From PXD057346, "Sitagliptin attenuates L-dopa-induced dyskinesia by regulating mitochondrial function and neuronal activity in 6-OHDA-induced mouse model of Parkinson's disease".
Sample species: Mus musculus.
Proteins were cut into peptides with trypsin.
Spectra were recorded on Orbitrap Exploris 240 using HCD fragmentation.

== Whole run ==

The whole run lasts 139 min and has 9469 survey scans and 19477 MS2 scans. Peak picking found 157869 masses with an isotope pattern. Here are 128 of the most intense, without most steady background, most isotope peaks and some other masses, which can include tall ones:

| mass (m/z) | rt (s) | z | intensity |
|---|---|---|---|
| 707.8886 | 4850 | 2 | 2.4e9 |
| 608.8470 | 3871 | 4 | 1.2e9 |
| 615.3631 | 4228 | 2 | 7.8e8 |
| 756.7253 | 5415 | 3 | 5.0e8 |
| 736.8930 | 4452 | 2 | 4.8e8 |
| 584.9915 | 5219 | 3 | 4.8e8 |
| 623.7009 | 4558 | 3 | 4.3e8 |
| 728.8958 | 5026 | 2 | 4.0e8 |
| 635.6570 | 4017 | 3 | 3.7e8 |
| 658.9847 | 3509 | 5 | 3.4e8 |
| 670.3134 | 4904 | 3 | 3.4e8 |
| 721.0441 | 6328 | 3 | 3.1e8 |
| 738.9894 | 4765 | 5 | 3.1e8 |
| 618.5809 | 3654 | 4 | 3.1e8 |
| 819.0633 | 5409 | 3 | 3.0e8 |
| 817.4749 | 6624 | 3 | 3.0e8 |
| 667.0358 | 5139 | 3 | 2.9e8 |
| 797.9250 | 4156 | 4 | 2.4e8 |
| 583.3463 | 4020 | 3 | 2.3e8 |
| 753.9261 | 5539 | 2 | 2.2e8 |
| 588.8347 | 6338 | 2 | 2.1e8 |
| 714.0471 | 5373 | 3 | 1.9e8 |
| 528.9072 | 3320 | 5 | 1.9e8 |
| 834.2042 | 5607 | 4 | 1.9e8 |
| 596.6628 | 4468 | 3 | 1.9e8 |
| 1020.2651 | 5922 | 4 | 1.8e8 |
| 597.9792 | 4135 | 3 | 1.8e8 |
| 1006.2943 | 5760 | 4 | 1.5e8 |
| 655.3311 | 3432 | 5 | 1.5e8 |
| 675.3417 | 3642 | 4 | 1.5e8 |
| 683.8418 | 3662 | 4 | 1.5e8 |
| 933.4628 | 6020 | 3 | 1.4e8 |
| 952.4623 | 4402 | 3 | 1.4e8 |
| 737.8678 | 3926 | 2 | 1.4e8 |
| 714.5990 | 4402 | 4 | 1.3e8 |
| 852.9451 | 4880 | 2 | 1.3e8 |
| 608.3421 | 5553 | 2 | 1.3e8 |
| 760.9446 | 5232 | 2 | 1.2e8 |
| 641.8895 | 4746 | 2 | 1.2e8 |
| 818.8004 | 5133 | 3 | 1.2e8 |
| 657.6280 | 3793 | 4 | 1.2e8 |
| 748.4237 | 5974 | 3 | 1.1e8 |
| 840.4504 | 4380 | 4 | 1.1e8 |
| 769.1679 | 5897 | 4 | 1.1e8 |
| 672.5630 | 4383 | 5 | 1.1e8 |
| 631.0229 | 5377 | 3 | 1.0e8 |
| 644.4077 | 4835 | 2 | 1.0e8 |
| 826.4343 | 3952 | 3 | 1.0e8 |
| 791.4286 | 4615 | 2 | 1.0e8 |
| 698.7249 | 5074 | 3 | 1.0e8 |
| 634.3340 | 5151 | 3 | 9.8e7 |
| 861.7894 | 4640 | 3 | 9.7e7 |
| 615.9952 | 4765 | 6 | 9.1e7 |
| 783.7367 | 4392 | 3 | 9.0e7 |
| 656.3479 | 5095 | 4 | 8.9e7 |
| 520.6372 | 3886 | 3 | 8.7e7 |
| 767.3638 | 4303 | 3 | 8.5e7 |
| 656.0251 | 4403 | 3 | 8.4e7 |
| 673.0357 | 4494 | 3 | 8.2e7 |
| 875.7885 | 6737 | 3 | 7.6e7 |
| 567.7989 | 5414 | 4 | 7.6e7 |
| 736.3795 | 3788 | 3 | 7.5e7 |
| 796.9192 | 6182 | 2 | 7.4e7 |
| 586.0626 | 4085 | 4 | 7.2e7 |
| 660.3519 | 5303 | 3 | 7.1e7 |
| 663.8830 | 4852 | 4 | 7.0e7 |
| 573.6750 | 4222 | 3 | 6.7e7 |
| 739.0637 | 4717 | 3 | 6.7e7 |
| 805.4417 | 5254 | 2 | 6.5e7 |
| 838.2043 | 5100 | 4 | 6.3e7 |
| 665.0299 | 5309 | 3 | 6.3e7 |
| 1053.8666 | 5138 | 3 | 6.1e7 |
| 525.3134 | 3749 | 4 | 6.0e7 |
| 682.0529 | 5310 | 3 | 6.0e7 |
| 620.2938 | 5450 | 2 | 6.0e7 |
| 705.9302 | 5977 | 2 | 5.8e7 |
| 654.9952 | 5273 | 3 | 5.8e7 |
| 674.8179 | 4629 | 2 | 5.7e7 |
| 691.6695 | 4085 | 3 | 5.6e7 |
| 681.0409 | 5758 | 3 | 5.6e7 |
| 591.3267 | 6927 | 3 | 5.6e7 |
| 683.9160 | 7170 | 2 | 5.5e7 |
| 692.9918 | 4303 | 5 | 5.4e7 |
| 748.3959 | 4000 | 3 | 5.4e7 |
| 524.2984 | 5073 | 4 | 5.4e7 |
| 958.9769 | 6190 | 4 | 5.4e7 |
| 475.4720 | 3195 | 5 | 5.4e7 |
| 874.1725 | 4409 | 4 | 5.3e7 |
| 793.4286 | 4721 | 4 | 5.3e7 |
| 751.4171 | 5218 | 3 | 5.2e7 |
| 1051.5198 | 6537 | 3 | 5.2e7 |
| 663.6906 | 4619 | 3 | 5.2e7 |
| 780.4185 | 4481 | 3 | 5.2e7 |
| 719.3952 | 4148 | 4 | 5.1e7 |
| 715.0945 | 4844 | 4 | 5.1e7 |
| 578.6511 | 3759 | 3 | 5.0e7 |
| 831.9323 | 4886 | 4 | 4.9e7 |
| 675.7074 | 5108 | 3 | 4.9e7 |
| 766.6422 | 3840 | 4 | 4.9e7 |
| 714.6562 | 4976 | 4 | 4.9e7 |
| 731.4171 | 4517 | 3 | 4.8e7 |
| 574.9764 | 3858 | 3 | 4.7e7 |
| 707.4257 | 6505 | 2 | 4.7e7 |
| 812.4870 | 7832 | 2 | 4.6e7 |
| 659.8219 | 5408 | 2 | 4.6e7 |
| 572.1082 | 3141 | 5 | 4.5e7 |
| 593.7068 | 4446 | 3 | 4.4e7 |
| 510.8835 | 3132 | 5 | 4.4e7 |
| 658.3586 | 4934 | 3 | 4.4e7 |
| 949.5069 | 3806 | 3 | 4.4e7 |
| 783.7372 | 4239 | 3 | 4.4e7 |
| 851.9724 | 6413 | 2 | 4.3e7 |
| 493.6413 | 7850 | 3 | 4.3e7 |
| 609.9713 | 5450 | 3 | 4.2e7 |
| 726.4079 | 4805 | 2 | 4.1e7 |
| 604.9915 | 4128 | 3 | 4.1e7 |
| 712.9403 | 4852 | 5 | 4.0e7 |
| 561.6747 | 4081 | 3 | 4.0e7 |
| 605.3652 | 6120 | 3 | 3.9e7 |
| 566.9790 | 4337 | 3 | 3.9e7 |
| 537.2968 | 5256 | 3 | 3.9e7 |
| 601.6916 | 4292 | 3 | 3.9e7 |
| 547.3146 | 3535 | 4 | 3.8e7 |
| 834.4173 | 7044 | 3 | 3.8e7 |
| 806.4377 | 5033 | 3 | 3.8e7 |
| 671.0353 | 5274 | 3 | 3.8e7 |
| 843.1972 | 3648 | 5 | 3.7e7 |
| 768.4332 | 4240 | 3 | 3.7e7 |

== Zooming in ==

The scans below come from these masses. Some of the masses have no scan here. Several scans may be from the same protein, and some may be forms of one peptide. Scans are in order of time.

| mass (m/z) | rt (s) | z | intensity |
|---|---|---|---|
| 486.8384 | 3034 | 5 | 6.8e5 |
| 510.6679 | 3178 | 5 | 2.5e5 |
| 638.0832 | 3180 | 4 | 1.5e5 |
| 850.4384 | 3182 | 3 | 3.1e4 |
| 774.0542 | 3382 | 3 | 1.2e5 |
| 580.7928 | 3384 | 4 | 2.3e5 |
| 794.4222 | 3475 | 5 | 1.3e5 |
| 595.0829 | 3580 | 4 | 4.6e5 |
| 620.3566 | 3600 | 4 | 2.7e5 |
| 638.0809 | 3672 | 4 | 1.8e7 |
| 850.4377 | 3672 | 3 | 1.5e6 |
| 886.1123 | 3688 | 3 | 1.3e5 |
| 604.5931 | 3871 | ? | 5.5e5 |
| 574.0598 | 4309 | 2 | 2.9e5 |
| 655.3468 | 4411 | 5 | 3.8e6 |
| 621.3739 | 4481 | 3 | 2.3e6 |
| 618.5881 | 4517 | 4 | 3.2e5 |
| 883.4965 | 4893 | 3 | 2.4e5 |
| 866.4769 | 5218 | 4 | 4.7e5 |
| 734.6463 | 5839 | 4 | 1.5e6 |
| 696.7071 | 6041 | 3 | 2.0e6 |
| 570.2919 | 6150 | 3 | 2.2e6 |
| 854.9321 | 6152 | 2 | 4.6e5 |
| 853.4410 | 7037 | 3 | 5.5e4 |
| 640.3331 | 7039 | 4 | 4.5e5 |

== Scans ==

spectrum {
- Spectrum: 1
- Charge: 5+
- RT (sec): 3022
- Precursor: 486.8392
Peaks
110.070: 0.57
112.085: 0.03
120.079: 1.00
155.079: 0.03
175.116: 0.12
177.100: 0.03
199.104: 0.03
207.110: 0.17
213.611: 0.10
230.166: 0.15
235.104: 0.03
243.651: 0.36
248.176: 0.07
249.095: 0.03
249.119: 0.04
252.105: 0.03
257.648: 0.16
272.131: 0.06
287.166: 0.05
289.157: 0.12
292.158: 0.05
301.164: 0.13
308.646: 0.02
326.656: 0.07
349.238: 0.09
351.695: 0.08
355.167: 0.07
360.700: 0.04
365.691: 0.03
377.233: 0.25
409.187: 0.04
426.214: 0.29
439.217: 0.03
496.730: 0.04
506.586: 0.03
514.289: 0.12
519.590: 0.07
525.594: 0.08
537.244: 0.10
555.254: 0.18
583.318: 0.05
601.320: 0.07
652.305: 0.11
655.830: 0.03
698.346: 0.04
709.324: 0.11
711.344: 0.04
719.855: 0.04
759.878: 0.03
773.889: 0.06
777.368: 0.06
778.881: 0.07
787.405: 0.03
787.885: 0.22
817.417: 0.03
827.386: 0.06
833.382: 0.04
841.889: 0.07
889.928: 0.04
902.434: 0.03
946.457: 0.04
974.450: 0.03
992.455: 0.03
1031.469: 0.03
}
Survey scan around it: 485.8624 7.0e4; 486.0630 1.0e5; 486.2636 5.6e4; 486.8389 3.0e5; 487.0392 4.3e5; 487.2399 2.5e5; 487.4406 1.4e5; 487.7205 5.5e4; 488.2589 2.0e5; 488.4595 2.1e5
Marked peaks:
175.116 → y1
289.157 → y2
426.214 → y3
213.611 → y3 2+
555.254 → y4
652.305 → y5
326.656 → y5 2+
709.324 → y6
355.167 → y6 2+
655.830 → y12 2+
719.855 → y13 2+
777.368 → y14 2+
841.889 → y15 2+
377.233 → b1
514.289 → b2
257.648 → b2 2+
601.320 → b3
301.164 → b3 2+
439.217 → b5 2+
992.455 → b6
496.730 → b6 2+
506.586 → b11 3+
787.885 → b12 2+
525.594 → b12 3+
889.928 → b14 2+
272.131 → y2-NH3
409.187 → y3-NH3
537.244 → y4-H2O
711.344 → y13-NH3 2+
833.382 → y15-NH3 2+
292.158 → b3-H2O 2+
365.691 → b4-H2O 2+
974.450 → b6-H2O
778.881 → b12-H2O 2+
349.238 → a1
155.079 → internal-GP
207.110 → internal-SF-CO
235.104 → internal-SF
252.105 → internal-HN
110.070 → imm(H)
112.085 → imm(R-NH3)
120.079 → imm(F)
230.166 → whole tag
First choice: [TMT6plex]-FHSFEDQLRGAGFGPEHNR, probability 99%
From: OCIA domain-containing protein 2 (Ociad2, Q9D8W7)

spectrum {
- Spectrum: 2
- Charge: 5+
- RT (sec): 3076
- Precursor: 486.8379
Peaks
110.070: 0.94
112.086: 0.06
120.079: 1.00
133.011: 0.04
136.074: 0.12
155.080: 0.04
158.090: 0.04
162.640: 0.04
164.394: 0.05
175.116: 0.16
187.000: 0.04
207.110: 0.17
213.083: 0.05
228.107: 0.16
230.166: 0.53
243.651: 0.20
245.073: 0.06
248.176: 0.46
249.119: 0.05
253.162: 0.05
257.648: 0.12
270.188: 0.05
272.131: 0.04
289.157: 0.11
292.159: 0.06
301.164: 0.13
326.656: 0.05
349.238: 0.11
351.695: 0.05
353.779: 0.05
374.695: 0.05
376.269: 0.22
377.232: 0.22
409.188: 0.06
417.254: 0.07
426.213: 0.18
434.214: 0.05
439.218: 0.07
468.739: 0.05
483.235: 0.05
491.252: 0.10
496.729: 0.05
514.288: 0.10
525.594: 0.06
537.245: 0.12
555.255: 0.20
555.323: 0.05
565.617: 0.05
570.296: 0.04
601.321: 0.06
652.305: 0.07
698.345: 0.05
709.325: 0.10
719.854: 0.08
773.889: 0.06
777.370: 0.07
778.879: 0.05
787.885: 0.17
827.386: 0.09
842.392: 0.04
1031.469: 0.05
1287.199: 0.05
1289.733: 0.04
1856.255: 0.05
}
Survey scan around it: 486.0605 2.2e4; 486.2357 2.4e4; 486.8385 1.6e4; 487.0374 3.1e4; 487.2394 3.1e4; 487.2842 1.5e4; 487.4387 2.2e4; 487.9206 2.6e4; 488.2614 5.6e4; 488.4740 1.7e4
Same precursor as scan 1. Recurring here: scan 1's y2, y3, y4, y5, y5 2+, y6, y13 2+ and y14 2+.
Marked peaks:
175.116 → y1
289.157 → y2
426.213 → y3
555.255 → y4
652.305 → y5
326.656 → y5 2+
709.325 → y6
719.854 → y13 2+
777.370 → y14 2+
377.232 → b1
514.288 → b2
257.648 → b2 2+
601.321 → b3
301.164 → b3 2+
374.695 → b4 2+
439.218 → b5 2+
496.729 → b6 2+
787.885 → b12 2+
525.594 → b12 3+
158.090 → y1-NH3
272.131 → y2-NH3
409.188 → y3-NH3
537.245 → y4-H2O
292.159 → b3-H2O 2+
778.879 → b12-H2O 2+
349.238 → a1
483.235 → prec-H2O 5+
155.080 → internal-GP
245.073 → internal-ED
270.188 → internal-LR
110.070 → imm(H)
112.086 → imm(R-NH3)
120.079 → imm(F)
230.166 → whole tag
First choice: [TMT6plex]-FHSFEDQLRGAGFGPEHNR, probability 99%
From: OCIA domain-containing protein 2 (Ociad2, Q9D8W7)

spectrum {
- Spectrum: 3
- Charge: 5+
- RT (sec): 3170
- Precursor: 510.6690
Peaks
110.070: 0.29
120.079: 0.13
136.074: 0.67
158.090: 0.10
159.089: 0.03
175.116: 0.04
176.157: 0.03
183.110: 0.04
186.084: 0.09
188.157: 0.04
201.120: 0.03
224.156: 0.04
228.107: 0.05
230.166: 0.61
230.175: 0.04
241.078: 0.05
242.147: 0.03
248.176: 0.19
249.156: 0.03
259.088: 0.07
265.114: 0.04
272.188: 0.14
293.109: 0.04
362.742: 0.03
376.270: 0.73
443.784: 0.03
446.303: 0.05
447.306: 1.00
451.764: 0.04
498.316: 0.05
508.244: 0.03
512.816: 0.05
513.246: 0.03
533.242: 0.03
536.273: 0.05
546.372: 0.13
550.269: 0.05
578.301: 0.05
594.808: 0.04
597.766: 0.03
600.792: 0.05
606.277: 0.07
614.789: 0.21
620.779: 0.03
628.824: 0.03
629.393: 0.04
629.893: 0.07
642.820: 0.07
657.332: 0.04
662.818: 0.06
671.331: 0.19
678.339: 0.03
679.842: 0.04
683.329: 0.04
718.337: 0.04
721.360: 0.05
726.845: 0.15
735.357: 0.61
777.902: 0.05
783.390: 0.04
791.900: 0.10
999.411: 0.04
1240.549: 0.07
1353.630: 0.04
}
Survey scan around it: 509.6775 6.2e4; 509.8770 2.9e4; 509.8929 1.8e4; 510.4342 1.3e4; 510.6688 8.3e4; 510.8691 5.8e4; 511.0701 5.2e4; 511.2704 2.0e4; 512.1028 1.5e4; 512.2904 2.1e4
Marked peaks:
376.270 → y1
447.306 → y2
224.156 → y2 2+
546.372 → y3
550.269 → b7 2+
614.789 → b8 2+
671.331 → b9 2+
735.357 → b10 2+
791.900 → b11 2+
606.277 → b8-NH3 2+
662.818 → b9-NH3 2+
726.845 → b10-NH3 2+
783.390 → b11-NH3 2+
241.078 → internal-EE-H2O
242.147 → internal-IQ
259.088 → internal-EE
265.114 → internal-YE-CO
293.109 → internal-YE
508.244 → internal-HEIQ
110.070 → imm(H)
120.079 → imm(F)
136.074 → imm(Y)
230.166 → whole tag
First choice: [TMT6plex]-NAEFDRHEIQIYEEVAK[TMT6plex], probability 99%
From: Protein PALS2 (Pals2, Q9JLB0)

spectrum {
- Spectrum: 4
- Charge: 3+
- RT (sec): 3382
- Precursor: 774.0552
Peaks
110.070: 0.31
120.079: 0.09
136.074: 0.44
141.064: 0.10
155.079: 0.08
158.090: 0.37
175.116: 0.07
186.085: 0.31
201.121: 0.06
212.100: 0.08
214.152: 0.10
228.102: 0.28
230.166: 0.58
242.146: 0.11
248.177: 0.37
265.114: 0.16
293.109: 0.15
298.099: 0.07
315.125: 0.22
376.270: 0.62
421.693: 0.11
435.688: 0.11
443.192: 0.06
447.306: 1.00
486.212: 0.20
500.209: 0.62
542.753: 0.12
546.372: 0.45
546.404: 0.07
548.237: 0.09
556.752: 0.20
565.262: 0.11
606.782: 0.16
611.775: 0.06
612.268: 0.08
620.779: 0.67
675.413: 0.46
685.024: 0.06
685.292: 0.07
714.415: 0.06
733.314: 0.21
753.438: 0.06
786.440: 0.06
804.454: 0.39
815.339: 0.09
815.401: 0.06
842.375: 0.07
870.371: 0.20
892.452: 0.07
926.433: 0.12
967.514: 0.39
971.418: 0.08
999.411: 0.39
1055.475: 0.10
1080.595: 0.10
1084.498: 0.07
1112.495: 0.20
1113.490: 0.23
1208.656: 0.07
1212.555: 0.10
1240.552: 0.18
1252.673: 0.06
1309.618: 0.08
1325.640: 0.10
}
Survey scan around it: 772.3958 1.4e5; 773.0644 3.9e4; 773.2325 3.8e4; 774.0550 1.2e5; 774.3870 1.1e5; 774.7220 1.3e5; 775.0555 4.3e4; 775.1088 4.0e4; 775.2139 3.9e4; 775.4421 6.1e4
Relative to scan 3, the neutral mass is about 229.16 Da lighter. Shared peaks include scan 3's y1, y2 and y3. Shifted by that mass, divided by the ion's charge: that scan's b7 2+ to 435.688, b8 2+ to 500.209, b9 2+ to 556.752, b10 2+ to 620.779.
Marked peaks:
376.270 → y1
447.306 → y2
546.372 → y3
675.413 → y4
804.454 → y5
967.514 → y6
1080.595 → y7
1208.656 → y8
186.085 → b2
315.125 → b3
733.314 → b6
870.371 → b7
435.688 → b7 2+
999.411 → b8
500.209 → b8 2+
1112.495 → b9
556.752 → b9 2+
1240.552 → b10
620.779 → b10 2+
786.440 → y5-H2O
298.099 → b3-NH3
548.237 → b9-NH3 2+
611.775 → b10-H2O 2+
612.268 → b10-NH3 2+
158.090 → a2
842.375 → a7
971.418 → a8
1084.498 → a9
1212.555 → a10
214.152 → internal-IQ-CO
242.146 → internal-IQ
265.114 → internal-YE-CO
293.109 → internal-YE
110.070 → imm(H)
120.079 → imm(F)
136.074 → imm(Y)
230.166 → whole tag
1113.490 → b9 M+1
First choice: NAEFDRHEIQIYEEVAK[TMT6plex], probability 99%
From: Protein PALS2 (Pals2, Q9JLB0)

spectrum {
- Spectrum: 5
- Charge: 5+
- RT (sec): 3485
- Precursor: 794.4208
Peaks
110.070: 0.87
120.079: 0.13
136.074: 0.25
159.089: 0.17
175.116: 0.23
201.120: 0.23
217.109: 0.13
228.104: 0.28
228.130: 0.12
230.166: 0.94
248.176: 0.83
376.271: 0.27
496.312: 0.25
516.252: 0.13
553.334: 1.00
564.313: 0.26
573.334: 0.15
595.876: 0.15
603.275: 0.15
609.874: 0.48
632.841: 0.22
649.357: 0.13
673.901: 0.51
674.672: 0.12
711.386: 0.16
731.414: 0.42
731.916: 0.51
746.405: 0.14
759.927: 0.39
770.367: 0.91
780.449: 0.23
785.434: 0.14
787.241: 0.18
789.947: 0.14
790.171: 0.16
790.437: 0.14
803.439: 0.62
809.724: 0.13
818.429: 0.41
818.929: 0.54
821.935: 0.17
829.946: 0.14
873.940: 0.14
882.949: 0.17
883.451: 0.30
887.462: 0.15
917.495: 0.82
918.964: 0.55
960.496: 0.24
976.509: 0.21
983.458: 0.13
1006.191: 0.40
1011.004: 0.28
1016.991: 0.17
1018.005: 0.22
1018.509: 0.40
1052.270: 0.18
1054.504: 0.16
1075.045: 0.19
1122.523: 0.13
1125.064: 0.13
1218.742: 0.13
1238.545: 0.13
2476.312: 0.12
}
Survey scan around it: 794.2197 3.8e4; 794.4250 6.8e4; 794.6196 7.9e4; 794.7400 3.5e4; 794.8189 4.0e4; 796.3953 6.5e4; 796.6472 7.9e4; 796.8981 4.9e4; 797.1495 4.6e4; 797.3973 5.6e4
Marked peaks:
175.116 → y1
770.367 → y8
564.313 → y9 2+
632.841 → y10 2+
746.405 → y12 2+
818.429 → y14 2+
882.949 → y15 2+
1011.004 → y18 2+
1125.064 → y20 2+
496.312 → b4 2+
553.334 → b5 2+
1218.742 → b6
609.874 → b6 2+
673.901 → b7 2+
731.414 → b8 2+
759.927 → b9 2+
803.439 → b10 2+
917.495 → b12 2+
873.940 → y15-H2O 2+
201.120 → internal-SL
228.130 → internal-NI
110.070 → imm(H)
136.074 → imm(Y)
230.166 → whole tag
731.916 → b8 2+ M+1
818.929 → y14 2+ M+1
883.451 → y15 2+ M+1
First choice: [TMT6plex]-K[TMT6plex]IYQNIQDGSLDLNAAESGVQHK[TMT6plex]PSAPQ[Deamidated]GGR picked at isotope +1, probability 90%
From: Ras-related protein Rab-14 (Rab14, Q91V41)

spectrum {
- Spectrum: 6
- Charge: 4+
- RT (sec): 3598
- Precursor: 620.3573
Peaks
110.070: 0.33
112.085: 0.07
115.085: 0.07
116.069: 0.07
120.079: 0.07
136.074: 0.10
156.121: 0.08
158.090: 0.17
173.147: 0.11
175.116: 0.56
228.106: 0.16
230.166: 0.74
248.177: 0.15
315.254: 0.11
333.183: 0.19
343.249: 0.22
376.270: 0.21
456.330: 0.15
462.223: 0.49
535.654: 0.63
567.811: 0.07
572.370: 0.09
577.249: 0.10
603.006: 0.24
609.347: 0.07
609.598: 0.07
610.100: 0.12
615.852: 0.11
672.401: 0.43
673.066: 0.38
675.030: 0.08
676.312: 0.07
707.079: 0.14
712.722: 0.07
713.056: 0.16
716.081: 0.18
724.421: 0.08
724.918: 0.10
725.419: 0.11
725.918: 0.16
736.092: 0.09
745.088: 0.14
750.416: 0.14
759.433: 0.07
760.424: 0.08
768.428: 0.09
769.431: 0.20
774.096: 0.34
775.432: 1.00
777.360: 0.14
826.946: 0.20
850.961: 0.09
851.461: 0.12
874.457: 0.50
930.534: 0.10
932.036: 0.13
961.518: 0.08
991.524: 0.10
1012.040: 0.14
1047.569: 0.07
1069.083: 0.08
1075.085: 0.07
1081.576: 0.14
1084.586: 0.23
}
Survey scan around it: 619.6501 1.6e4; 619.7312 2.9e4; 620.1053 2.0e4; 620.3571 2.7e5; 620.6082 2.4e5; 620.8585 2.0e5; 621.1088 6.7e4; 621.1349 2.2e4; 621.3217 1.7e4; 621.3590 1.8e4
Marked peaks:
175.116 → y1
333.183 → y3
462.223 → y4
577.249 → y5
676.312 → y6
777.360 → y7
567.811 → y8 2+
535.654 → y10 3+
603.006 → y12 3+
961.518 → y13 2+
1012.040 → y14 2+
675.030 → y14 3+
712.722 → y15 3+
343.249 → b1
456.330 → b2
672.401 → b4
759.433 → b5
874.457 → b6
673.066 → b12 3+
716.081 → b13 3+
745.088 → b14 3+
158.090 → y1-NH3
315.254 → a1
615.852 → prec-H2O 4+
112.085 → imm(R-NH3)
230.166 → whole tag
713.056 → y15 3+ M+1
First choice: [TMT6plex]-LLTDSDLK[TMT6plex]K[TMT6plex]TVDESAR, probability 99%
From: Protein PALS2 (Pals2, Q9JLB0)

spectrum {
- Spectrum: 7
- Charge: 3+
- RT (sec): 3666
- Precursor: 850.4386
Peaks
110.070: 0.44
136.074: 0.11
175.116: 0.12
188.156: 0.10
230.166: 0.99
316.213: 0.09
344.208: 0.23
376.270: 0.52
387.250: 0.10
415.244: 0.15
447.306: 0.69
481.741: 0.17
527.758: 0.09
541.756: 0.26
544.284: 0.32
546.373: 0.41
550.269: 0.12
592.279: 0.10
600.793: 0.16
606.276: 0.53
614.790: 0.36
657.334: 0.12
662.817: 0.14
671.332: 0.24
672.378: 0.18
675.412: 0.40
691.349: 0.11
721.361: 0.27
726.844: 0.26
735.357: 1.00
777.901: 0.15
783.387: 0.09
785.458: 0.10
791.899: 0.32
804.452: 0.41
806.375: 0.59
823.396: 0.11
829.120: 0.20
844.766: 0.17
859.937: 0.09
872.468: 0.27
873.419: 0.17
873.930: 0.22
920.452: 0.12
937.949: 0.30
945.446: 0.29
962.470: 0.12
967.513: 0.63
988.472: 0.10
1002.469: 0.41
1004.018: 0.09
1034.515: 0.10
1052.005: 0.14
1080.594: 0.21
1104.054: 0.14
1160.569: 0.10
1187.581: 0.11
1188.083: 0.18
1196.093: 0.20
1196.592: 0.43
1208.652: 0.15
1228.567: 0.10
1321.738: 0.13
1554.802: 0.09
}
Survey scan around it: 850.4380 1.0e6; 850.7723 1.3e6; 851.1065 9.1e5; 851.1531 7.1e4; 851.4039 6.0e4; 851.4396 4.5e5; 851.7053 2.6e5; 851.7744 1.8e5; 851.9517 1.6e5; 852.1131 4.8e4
Same neutral mass as scan 3, at another charge, but 8 min later. Shared peaks include that scan's b7 2+, b8 2+, b9 2+, b10 2+, b11 2+, y1, y2 and y3.
Marked peaks:
376.270 → y1
447.306 → y2
546.373 → y3
675.412 → y4
804.452 → y5
967.513 → y6
1080.594 → y7
1208.652 → y8
1321.738 → y9
872.468 → y12 2+
344.208 → b1
415.244 → b2
544.284 → b3
691.349 → b4
806.375 → b5
962.470 → b6
481.741 → b6 2+
550.269 → b7 2+
1228.567 → b8
614.790 → b8 2+
671.332 → b9 2+
735.357 → b10 2+
791.899 → b11 2+
937.949 → b13 2+
1002.469 → b14 2+
1052.005 → b15 2+
945.446 → b6-NH3
541.756 → b7-NH3 2+
606.276 → b8-NH3 2+
662.817 → b9-NH3 2+
726.844 → b10-NH3 2+
783.387 → b11-NH3 2+
316.213 → a1
387.250 → a2
844.766 → prec-NH3 3+
110.070 → imm(H)
136.074 → imm(Y)
230.166 → whole tag
First choice: [TMT6plex]-NAEFDRHEIQIYEEVAK[TMT6plex], probability 99%
From: Protein PALS2 (Pals2, Q9JLB0)

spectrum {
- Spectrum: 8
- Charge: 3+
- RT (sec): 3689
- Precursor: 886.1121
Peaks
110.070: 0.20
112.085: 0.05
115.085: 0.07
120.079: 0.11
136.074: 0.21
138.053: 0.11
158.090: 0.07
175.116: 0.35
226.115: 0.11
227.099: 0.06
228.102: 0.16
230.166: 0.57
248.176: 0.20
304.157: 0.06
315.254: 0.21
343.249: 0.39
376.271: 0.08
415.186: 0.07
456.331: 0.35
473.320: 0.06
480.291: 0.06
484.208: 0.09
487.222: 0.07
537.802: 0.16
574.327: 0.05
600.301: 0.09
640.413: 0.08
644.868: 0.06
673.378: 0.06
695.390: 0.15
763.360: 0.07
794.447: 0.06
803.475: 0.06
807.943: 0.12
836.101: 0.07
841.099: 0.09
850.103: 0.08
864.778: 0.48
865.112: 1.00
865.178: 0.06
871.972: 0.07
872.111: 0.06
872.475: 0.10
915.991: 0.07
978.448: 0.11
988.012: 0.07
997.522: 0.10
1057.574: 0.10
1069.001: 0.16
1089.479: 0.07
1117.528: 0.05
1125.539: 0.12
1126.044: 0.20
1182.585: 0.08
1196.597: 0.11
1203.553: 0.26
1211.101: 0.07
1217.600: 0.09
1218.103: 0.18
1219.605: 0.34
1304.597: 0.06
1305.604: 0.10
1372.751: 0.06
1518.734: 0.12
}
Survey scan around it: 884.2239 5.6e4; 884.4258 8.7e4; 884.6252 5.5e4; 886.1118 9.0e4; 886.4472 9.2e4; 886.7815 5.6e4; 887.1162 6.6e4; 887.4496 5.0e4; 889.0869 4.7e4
Marked peaks:
175.116 → y1
304.157 → y2
343.249 → b1
456.331 → b2
640.413 → b4
803.475 → b5
480.291 → b6 2+
537.802 → b7 2+
644.868 → b9 2+
695.390 → b10 2+
807.943 → b12 2+
871.972 → b13 2+
158.090 → y1-NH3
600.301 → y5-CH4SO
763.360 → y6-CH4SO
978.448 → y8-CH4SO
1203.553 → y10-CH4SO
1304.597 → y11-CH4SO
1518.734 → y13-CH4SO
1057.574 → b7-NH3
1372.751 → b10-NH3
988.012 → b15-H2O 2+
315.254 → a1
864.778 → prec-CH4SO 3+
112.085 → imm(R-NH3)
136.074 → imm(Y)
230.166 → whole tag
865.112 → prec-CH4SO 3+ M+1
872.475 → b13 2+ M+1
First choice: [TMT6plex]-ILPSYRDTITPQQSYVNM[Oxidation]ER, probability 99%
From: Protein PALS2 (Pals2, Q9JLB0)

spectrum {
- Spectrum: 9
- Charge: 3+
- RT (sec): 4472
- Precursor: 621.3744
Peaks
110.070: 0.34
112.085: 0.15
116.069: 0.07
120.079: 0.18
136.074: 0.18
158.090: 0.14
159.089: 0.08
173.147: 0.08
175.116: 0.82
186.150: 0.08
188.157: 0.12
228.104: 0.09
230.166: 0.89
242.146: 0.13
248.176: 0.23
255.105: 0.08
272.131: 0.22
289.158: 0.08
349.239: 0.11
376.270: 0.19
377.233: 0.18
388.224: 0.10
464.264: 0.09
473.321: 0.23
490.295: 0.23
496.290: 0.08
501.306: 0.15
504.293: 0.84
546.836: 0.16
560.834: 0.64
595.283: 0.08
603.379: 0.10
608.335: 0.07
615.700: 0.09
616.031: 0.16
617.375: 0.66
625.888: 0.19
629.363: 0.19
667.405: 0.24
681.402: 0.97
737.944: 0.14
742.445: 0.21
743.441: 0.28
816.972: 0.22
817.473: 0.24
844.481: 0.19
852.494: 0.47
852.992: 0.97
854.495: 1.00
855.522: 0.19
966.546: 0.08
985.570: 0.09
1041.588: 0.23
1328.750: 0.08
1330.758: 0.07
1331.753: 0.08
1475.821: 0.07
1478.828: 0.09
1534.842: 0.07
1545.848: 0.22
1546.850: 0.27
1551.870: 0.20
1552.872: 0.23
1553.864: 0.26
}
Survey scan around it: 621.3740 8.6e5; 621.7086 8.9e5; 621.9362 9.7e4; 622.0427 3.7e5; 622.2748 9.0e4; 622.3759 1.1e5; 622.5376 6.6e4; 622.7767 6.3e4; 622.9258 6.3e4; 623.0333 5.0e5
Marked peaks:
175.116 → y1
289.158 → y2
388.224 → y3
501.306 → y4
629.363 → y5
742.445 → y6
855.522 → y7
1041.588 → y9
743.441 → y11 2+
377.233 → b1
464.264 → b2
504.293 → b5 2+
560.834 → b6 2+
617.375 → b7 2+
681.402 → b8 2+
737.944 → b9 2+
158.090 → y1-NH3
272.131 → y2-NH3
349.239 → a1
615.700 → prec-NH3 3+
242.146 → internal-LQ
112.085 → imm(R-NH3)
120.079 → imm(F)
230.166 → whole tag
616.031 → prec-NH3 3+ M+1
First choice: [TMT6plex]-FSK[TMT6plex]GEILQIVNR, probability 99%
From: Protein PALS2 (Pals2, Q9JLB0)

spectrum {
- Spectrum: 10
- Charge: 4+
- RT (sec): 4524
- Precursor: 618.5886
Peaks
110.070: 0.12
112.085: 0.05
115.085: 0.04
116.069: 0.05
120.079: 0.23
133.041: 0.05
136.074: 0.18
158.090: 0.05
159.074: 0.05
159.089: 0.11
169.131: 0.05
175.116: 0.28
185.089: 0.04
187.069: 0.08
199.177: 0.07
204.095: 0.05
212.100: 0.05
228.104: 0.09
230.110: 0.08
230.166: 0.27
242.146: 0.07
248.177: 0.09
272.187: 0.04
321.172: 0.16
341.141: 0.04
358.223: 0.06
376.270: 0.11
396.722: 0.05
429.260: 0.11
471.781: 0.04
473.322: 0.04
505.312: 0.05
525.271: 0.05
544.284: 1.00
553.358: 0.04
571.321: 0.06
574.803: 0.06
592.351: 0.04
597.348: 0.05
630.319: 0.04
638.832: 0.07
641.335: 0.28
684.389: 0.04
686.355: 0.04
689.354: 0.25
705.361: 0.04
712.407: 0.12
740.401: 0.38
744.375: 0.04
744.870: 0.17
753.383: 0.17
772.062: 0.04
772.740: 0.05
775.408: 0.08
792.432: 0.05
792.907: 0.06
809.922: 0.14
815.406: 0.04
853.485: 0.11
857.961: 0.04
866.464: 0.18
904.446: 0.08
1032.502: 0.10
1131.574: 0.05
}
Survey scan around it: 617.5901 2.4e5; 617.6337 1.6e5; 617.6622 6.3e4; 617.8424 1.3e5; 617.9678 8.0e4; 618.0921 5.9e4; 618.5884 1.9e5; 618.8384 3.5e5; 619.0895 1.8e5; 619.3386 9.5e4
Marked peaks:
175.116 → y1
792.432 → y7
396.722 → y7 2+
525.271 → y9 2+
574.803 → y10 2+
638.832 → y11 2+
689.354 → y12 2+
753.383 → y13 2+
809.922 → y14 2+
866.464 → y15 2+
358.223 → b2
429.260 → b3
544.284 → b4
641.335 → b5
740.401 → b6
853.485 → b7
158.090 → y1-NH3
571.321 → y5-NH3
775.408 → y7-NH3
904.446 → y8-NH3
1032.502 → y9-NH3
1131.574 → y10-NH3
630.319 → y11-NH3 2+
744.375 → y13-H2O 2+
744.870 → y13-NH3 2+
712.407 → a6
159.074 → internal-AD-CO
187.069 → internal-AD
212.100 → internal-QT-H2O
230.110 → internal-QT
242.146 → internal-LQ
112.085 → imm(R-NH3)
120.079 → imm(F)
230.166 → whole tag
First choice: [TMT6plex]-GAADPVLLQTQVQEGFGSLRR, probability 99%
From: SAC3 domain-containing protein 1 (Sac3d1, A6H687)

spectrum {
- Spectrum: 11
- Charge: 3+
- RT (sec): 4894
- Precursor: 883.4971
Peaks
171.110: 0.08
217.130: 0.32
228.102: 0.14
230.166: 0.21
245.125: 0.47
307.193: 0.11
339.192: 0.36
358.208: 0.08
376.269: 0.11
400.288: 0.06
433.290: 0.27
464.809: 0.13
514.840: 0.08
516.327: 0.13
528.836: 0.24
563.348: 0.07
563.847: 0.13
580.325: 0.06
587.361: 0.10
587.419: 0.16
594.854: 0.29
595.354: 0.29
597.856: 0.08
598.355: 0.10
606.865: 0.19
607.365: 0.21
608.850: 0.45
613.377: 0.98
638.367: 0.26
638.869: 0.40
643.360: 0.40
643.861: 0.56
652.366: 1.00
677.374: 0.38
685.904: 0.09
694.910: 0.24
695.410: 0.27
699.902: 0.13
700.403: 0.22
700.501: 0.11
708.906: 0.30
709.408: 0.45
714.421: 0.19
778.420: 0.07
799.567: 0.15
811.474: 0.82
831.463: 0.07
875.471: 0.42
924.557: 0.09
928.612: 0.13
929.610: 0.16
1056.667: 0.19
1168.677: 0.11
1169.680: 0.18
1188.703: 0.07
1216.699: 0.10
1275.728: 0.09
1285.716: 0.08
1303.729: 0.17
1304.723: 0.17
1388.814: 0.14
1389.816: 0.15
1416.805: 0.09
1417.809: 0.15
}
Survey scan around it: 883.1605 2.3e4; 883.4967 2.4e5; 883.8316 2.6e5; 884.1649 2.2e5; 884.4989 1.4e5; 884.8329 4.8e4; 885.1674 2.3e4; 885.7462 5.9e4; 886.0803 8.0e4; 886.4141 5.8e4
Marked peaks:
376.269 → y1
433.290 → y2
580.325 → y3
677.374 → y4
339.192 → y4 2+
778.420 → y5
875.471 → y6
587.419 → b1
700.501 → b2
799.567 → b3
400.288 → b3 2+
928.612 → b4
464.809 → b4 2+
1056.667 → b5
528.836 → b5 2+
1216.699 → b6
608.850 → b6 2+
1303.729 → b7
652.366 → b7 2+
1416.805 → b8
708.906 → b8 2+
516.327 → y3-CH4SO
613.377 → y4-CH4SO
307.193 → y4-CH4SO 2+
714.421 → y5-CH4SO
811.474 → y6-CH4SO
924.557 → y7-CH4SO
1168.677 → y9-CH4SO
1285.716 → b7-H2O
643.360 → b7-H2O 2+
699.902 → b8-H2O 2+
1188.703 → a6
1275.728 → a7
1388.814 → a8
217.130 → internal-PF-CO
245.125 → internal-PF
358.208 → internal-LPF
230.166 → whole tag
643.861 → b7-H2O 2+ M+1
700.403 → b8-H2O 2+ M+1
709.408 → b8 2+ M+1
1304.723 → b7 M+1
1389.816 → a8 M+1
1417.809 → b8 M+1
First choice: [TMT6plex]-K[TMT6plex]LVEQC[Carbamidomethyl]SLPFLPTPM[Oxidation]GK[TMT6plex], probability 99%
From: 2-hydroxyacyl-CoA lyase 1 (Hacl1, Q9QXE0)

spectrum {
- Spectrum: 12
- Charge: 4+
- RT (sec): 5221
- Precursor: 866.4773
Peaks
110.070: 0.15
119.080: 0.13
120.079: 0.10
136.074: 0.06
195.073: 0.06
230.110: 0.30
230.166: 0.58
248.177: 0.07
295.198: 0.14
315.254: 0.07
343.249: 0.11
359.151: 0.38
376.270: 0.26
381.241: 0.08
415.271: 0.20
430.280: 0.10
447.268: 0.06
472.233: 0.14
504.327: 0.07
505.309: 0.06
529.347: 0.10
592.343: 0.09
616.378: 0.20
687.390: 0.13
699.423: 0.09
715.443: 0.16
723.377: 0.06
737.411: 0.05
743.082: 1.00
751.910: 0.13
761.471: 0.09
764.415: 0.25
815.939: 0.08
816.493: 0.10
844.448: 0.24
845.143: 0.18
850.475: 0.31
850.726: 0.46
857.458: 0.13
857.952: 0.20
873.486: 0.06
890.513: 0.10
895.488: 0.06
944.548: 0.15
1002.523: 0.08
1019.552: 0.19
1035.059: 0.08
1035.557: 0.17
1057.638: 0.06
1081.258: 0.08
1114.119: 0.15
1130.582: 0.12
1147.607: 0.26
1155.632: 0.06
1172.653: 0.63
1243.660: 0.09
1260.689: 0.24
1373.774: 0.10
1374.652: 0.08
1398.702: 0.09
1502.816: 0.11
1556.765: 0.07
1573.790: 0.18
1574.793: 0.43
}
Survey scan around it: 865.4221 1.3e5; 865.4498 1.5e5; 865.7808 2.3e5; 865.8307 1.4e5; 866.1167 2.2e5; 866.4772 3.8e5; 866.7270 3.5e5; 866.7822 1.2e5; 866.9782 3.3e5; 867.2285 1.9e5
Marked peaks:
376.270 → y1
447.268 → y5 2+
764.415 → y15 3+
343.249 → b1
430.280 → b2
529.347 → b3
616.378 → b4
715.443 → b5
816.493 → b6
944.548 → b7
1057.638 → b8
1172.653 → b9
415.271 → y5-CH4SO 2+
1155.632 → b9-NH3
315.254 → a1
850.475 → prec-CH4SO 4+
230.166 → whole tag
850.726 → prec-CH4SO 4+ M+1
First choice: [TMT6plex]-LSVSVTQLDPK[TMT6plex]EEELSLQDITM[Oxidation]RK[TMT6plex], probability 90%
From: Actin-binding protein WASF1 (Wasf1, Q8R5H6)

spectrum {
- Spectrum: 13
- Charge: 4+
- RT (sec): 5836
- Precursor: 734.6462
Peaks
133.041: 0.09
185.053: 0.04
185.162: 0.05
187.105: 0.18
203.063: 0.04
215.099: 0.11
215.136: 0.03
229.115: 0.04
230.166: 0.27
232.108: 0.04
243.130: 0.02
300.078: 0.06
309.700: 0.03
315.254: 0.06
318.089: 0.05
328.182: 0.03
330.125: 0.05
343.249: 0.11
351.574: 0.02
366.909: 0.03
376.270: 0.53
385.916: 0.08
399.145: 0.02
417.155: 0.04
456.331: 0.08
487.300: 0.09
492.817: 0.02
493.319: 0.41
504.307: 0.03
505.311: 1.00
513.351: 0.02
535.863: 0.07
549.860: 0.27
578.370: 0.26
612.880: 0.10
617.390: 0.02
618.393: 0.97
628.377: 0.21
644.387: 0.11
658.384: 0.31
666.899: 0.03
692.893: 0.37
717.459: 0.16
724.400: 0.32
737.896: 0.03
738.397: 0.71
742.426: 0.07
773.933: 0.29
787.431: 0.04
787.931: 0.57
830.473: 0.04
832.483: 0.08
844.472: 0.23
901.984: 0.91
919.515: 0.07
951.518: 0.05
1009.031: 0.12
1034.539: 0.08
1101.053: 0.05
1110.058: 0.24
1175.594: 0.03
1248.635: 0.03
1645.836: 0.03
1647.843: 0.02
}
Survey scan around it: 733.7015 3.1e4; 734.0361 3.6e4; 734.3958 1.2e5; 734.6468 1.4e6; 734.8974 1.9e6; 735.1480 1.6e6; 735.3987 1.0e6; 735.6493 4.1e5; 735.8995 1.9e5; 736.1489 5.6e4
Marked peaks:
376.270 → y1
505.311 → y2
618.393 → y3
309.700 → y3 2+
717.459 → y4
832.483 → y5
919.515 → y6
1034.539 → y7
1248.635 → y9
343.249 → b1
456.331 → b2
513.351 → b3
628.377 → b4
493.319 → b5 2+
549.860 → b6 2+
578.370 → b7 2+
658.384 → b8 2+
738.397 → b9 2+
787.931 → b10 2+
844.472 → b11 2+
901.984 → b12 2+
951.518 → b13 2+
1009.031 → b14 2+
1110.058 → b16 2+
487.300 → y2-H2O
1101.053 → b16-H2O 2+
315.254 → a1
185.053 → internal-DS-H2O
187.105 → internal-DV-CO
203.063 → internal-DS
215.099 → internal-DV
215.136 → internal-LE-CO
229.115 → internal-ID
243.130 → internal-LE
300.078 → internal-DSD-H2O
318.089 → internal-DSD
328.182 → internal-VID
330.125 → internal-DVD
417.155 → internal-DVDS
133.041 → imm(C(cam))
230.166 → whole tag
First choice: [TMT6plex]-ILGDK[TMT6plex]LGC[Carbamidomethyl]C[Carbamidomethyl]VIDVDSDVLEK[TMT6plex], probability 99%
From: Threonine synthase-like 1 (Thnsl1, Q8BH55)

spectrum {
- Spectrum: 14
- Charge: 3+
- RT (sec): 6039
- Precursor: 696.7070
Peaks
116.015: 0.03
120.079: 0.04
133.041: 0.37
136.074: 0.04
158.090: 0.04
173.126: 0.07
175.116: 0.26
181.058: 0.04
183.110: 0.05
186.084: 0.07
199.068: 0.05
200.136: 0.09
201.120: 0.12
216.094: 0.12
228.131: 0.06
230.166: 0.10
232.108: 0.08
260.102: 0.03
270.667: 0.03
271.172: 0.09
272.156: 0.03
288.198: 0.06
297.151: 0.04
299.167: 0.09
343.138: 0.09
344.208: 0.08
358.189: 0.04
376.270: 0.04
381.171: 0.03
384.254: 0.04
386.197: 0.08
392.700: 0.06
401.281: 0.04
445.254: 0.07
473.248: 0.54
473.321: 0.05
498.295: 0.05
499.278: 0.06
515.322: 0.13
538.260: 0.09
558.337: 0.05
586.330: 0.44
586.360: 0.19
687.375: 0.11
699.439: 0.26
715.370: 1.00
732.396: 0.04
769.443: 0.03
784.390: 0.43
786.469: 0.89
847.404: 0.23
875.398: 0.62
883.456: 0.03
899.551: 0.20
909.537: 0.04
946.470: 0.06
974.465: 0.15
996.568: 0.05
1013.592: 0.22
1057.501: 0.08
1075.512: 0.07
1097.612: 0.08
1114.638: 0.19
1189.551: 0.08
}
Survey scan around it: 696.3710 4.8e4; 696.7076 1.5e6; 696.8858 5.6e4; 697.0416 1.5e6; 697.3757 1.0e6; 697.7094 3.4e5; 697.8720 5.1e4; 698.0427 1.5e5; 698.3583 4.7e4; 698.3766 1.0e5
Marked peaks:
175.116 → y1
288.198 → y2
401.281 → y3
515.322 → y4
586.360 → y5
699.439 → y6
786.469 → y7
899.551 → y8
1013.592 → y9
1114.638 → y10
687.375 → y12 2+
344.208 → b1
473.248 → b2
586.330 → b3
715.370 → b4
875.398 → b5
974.465 → b6
1075.512 → b7
1189.551 → b8
158.090 → y1-NH3
271.172 → y2-NH3
384.254 → y3-NH3
498.295 → y4-NH3
769.443 → y7-NH3
996.568 → y9-NH3
1097.612 → y10-NH3
1057.501 → b7-H2O
445.254 → a2
558.337 → a3
847.404 → a5
946.470 → a6
173.126 → internal-VT-CO
183.110 → internal-VT-H2O
186.084 → internal-AN
200.136 → internal-NI-CO
201.120 → internal-VT
216.094 → internal-TN
228.131 → internal-NI
232.108 → internal-C[Carbamidomethyl]V-CO
260.102 → internal-C[Carbamidomethyl]V
272.156 → internal-SLA
299.167 → internal-LAN
386.197 → internal-SLAN
133.041 → imm(C(cam))
230.166 → whole tag
First choice: [TMT6plex]-NELEC[Carbamidomethyl]VTNISLANIIR, probability 99%
From: Actin-binding protein WASF1 (Wasf1, Q8R5H6)

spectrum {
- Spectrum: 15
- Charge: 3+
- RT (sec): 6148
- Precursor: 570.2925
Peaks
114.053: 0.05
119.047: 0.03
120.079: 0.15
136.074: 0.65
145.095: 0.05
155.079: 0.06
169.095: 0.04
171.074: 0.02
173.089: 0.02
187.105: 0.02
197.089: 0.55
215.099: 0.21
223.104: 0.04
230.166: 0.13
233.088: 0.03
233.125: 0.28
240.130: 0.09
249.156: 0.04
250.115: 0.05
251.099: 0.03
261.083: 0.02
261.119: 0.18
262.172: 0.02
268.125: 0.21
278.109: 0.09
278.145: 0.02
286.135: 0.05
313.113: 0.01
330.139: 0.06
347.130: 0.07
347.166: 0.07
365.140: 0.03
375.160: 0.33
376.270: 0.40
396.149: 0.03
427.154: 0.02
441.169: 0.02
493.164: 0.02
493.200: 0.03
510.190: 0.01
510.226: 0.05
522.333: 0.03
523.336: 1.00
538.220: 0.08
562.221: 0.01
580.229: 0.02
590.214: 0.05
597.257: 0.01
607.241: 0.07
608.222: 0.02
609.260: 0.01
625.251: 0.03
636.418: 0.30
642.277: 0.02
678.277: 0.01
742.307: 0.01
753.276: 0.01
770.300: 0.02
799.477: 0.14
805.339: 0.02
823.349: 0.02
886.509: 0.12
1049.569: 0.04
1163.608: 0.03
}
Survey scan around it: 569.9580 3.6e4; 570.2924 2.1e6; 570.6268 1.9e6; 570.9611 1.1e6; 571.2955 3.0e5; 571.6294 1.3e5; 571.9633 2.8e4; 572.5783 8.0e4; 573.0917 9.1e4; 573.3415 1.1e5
Marked peaks:
376.270 → y1
523.336 → y2
262.172 → y2 2+
636.418 → y3
799.477 → y4
886.509 → y5
1049.569 → y6
1163.608 → y7
114.053 → b1
215.099 → b2
286.135 → b3
823.349 → b7
197.089 → b2-H2O
268.125 → b3-H2O
642.277 → b6-H2O
805.339 → b7-H2O
187.105 → a2
145.095 → internal-TA-CO
155.079 → internal-TA-H2O
169.095 → internal-AP
173.089 → internal-TA
223.104 → internal-YS-CO
233.088 → internal-YS-H2O
233.125 → internal-PY-CO
250.115 → internal-YN-CO
251.099 → internal-YS
261.119 → internal-PY
278.109 → internal-YN
347.130 → internal-NYS-H2O
365.140 → internal-NYS
375.160 → internal-PYN
441.169 → internal-YNY
538.220 → internal-PYNY
625.251 → internal-PYNYS
120.079 → imm(F)
136.074 → imm(Y)
230.166 → whole tag
First choice: [Acetyl]-ATAPYNYSYIFK[TMT6plex], probability 99%
From: Ras-related protein Rab-14 (Rab14, Q91V41)

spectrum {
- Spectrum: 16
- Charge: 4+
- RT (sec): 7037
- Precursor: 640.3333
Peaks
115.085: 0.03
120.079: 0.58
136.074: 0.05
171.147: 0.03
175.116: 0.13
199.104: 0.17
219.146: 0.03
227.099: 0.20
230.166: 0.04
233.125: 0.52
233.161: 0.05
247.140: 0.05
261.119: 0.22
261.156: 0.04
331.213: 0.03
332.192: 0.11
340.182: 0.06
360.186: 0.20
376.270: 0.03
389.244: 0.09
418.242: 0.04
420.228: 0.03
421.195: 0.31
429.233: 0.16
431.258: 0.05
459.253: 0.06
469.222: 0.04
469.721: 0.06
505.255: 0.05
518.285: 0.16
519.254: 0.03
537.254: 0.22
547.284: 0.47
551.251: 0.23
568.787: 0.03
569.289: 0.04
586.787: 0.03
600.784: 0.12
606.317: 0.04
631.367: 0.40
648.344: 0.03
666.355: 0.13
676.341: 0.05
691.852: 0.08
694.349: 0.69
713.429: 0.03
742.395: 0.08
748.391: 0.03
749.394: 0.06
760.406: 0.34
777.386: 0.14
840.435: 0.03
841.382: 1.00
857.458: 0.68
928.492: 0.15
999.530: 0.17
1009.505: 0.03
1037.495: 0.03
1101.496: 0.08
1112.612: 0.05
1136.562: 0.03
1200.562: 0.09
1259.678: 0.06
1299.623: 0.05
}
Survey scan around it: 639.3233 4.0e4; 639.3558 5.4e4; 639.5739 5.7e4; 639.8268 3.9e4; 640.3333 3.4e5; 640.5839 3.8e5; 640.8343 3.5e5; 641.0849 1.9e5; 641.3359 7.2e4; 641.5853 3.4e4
Marked peaks:
175.116 → y1
389.244 → y3
518.285 → y4
631.367 → y5
760.406 → y6
857.458 → y7
429.233 → y7 2+
928.492 → y8
999.530 → y9
1112.612 → y10
1259.678 → y11
331.213 → b1
418.242 → b2
547.284 → b3
694.349 → b4
841.382 → b5
1101.496 → b7
1200.562 → b8
1299.623 → b9
742.395 → y6-H2O
840.435 → y7-NH3
420.228 → y7-H2O 2+
676.341 → b4-H2O
777.386 → b5-CH4SO
1037.495 → b7-CH4SO
1136.562 → b8-CH4SO
666.355 → a4
199.104 → internal-PE-CO
219.146 → internal-VF-CO
227.099 → internal-PE
233.125 → internal-PY-CO
233.161 → internal-FI-CO
247.140 → internal-VF
261.119 → internal-PY
261.156 → internal-FI
332.192 → internal-FIA
340.182 → internal-PEL
360.186 → internal-PYV
431.258 → internal-VFIA
459.253 → internal-PYVV
469.222 → internal-PELE
606.317 → internal-PYVVF
120.079 → imm(F)
136.074 → imm(Y)
230.166 → whole tag
First choice: [TMT6plex]-TSEFM[Oxidation]PYVVFIAAPELETLR, probability 99%
From: Protein PALS2 (Pals2, Q9JLB0)

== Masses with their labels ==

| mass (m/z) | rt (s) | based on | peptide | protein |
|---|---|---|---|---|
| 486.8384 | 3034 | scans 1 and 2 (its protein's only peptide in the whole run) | [TMT6plex]-FHSFEDQLRGAGFGPEHNR | Ociad2 (rests on one peptide) |
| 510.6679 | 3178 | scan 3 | [TMT6plex]-NAEFDRHEIQIYEEVAK[TMT6plex] | Pals2 |
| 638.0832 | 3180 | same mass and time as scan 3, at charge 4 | [TMT6plex]-NAEFDRHEIQIYEEVAK[TMT6plex] | Pals2 |
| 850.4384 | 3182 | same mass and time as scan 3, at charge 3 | [TMT6plex]-NAEFDRHEIQIYEEVAK[TMT6plex] | Pals2 |
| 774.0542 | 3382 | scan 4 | NAEFDRHEIQIYEEVAK[TMT6plex] | Pals2 |
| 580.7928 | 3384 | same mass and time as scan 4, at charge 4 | NAEFDRHEIQIYEEVAK[TMT6plex] | Pals2 |
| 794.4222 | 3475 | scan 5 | [TMT6plex]-K[TMT6plex]IYQNIQDGSLDLNAAESGVQHK[TMT6plex]PSAPQ[Deamidated]GGR picked at isotope +1 | Rab14 |
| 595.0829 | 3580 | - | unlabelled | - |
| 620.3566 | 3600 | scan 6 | [TMT6plex]-LLTDSDLK[TMT6plex]K[TMT6plex]TVDESAR | Pals2 |
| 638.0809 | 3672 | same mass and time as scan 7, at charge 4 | [TMT6plex]-NAEFDRHEIQIYEEVAK[TMT6plex] | Pals2 |
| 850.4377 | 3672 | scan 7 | [TMT6plex]-NAEFDRHEIQIYEEVAK[TMT6plex] | Pals2 |
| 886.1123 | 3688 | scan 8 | [TMT6plex]-ILPSYRDTITPQQSYVNM[Oxidation]ER | Pals2 |
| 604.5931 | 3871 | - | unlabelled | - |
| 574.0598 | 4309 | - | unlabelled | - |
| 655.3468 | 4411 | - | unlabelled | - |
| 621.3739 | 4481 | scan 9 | [TMT6plex]-FSK[TMT6plex]GEILQIVNR | Pals2 |
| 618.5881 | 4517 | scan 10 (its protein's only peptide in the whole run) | [TMT6plex]-GAADPVLLQTQVQEGFGSLRR | Sac3d1 (rests on one peptide) |
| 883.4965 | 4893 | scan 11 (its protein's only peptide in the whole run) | [TMT6plex]-K[TMT6plex]LVEQC[Carbamidomethyl]SLPFLPTPM[Oxidation]GK[TMT6plex] | Hacl1 (rests on one peptide) |
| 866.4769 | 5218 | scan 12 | [TMT6plex]-LSVSVTQLDPK[TMT6plex]EEELSLQDITM[Oxidation]RK[TMT6plex] | Wasf1 |
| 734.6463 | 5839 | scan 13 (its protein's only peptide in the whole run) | [TMT6plex]-ILGDK[TMT6plex]LGC[Carbamidomethyl]C[Carbamidomethyl]VIDVDSDVLEK[TMT6plex] | Thnsl1 (rests on one peptide) |
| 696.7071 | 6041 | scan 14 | [TMT6plex]-NELEC[Carbamidomethyl]VTNISLANIIR | Wasf1 |
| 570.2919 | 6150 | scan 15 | [Acetyl]-ATAPYNYSYIFK[TMT6plex] | Rab14 |
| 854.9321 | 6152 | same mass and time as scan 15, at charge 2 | [Acetyl]-ATAPYNYSYIFK[TMT6plex] | Rab14 |
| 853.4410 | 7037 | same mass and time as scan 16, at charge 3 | [TMT6plex]-TSEFM[Oxidation]PYVVFIAAPELETLR | Pals2 |
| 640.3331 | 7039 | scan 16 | [TMT6plex]-TSEFM[Oxidation]PYVVFIAAPELETLR | Pals2 |

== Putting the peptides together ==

- Scans 3, 4, 6, 7, 8, 9 and 16: 5 peptides of Protein PALS2 (Pals2, Q9JLB0). These scans cover residues 204-223, 256-267, 329-345, 459-478 and 493-508 of its 553 residues.
- Scans 5 and 15: 2 peptides of Ras-related protein Rab-14 (Rab14, Q91V41). These scans cover residues 2-13 and 171-201 of its 215 residues.
- Scans 12 and 14: 2 peptides of Actin-binding protein WASF1 (Wasf1, Q8R5H6). These scans cover residues 24-39 and 76-99 of its 559 residues.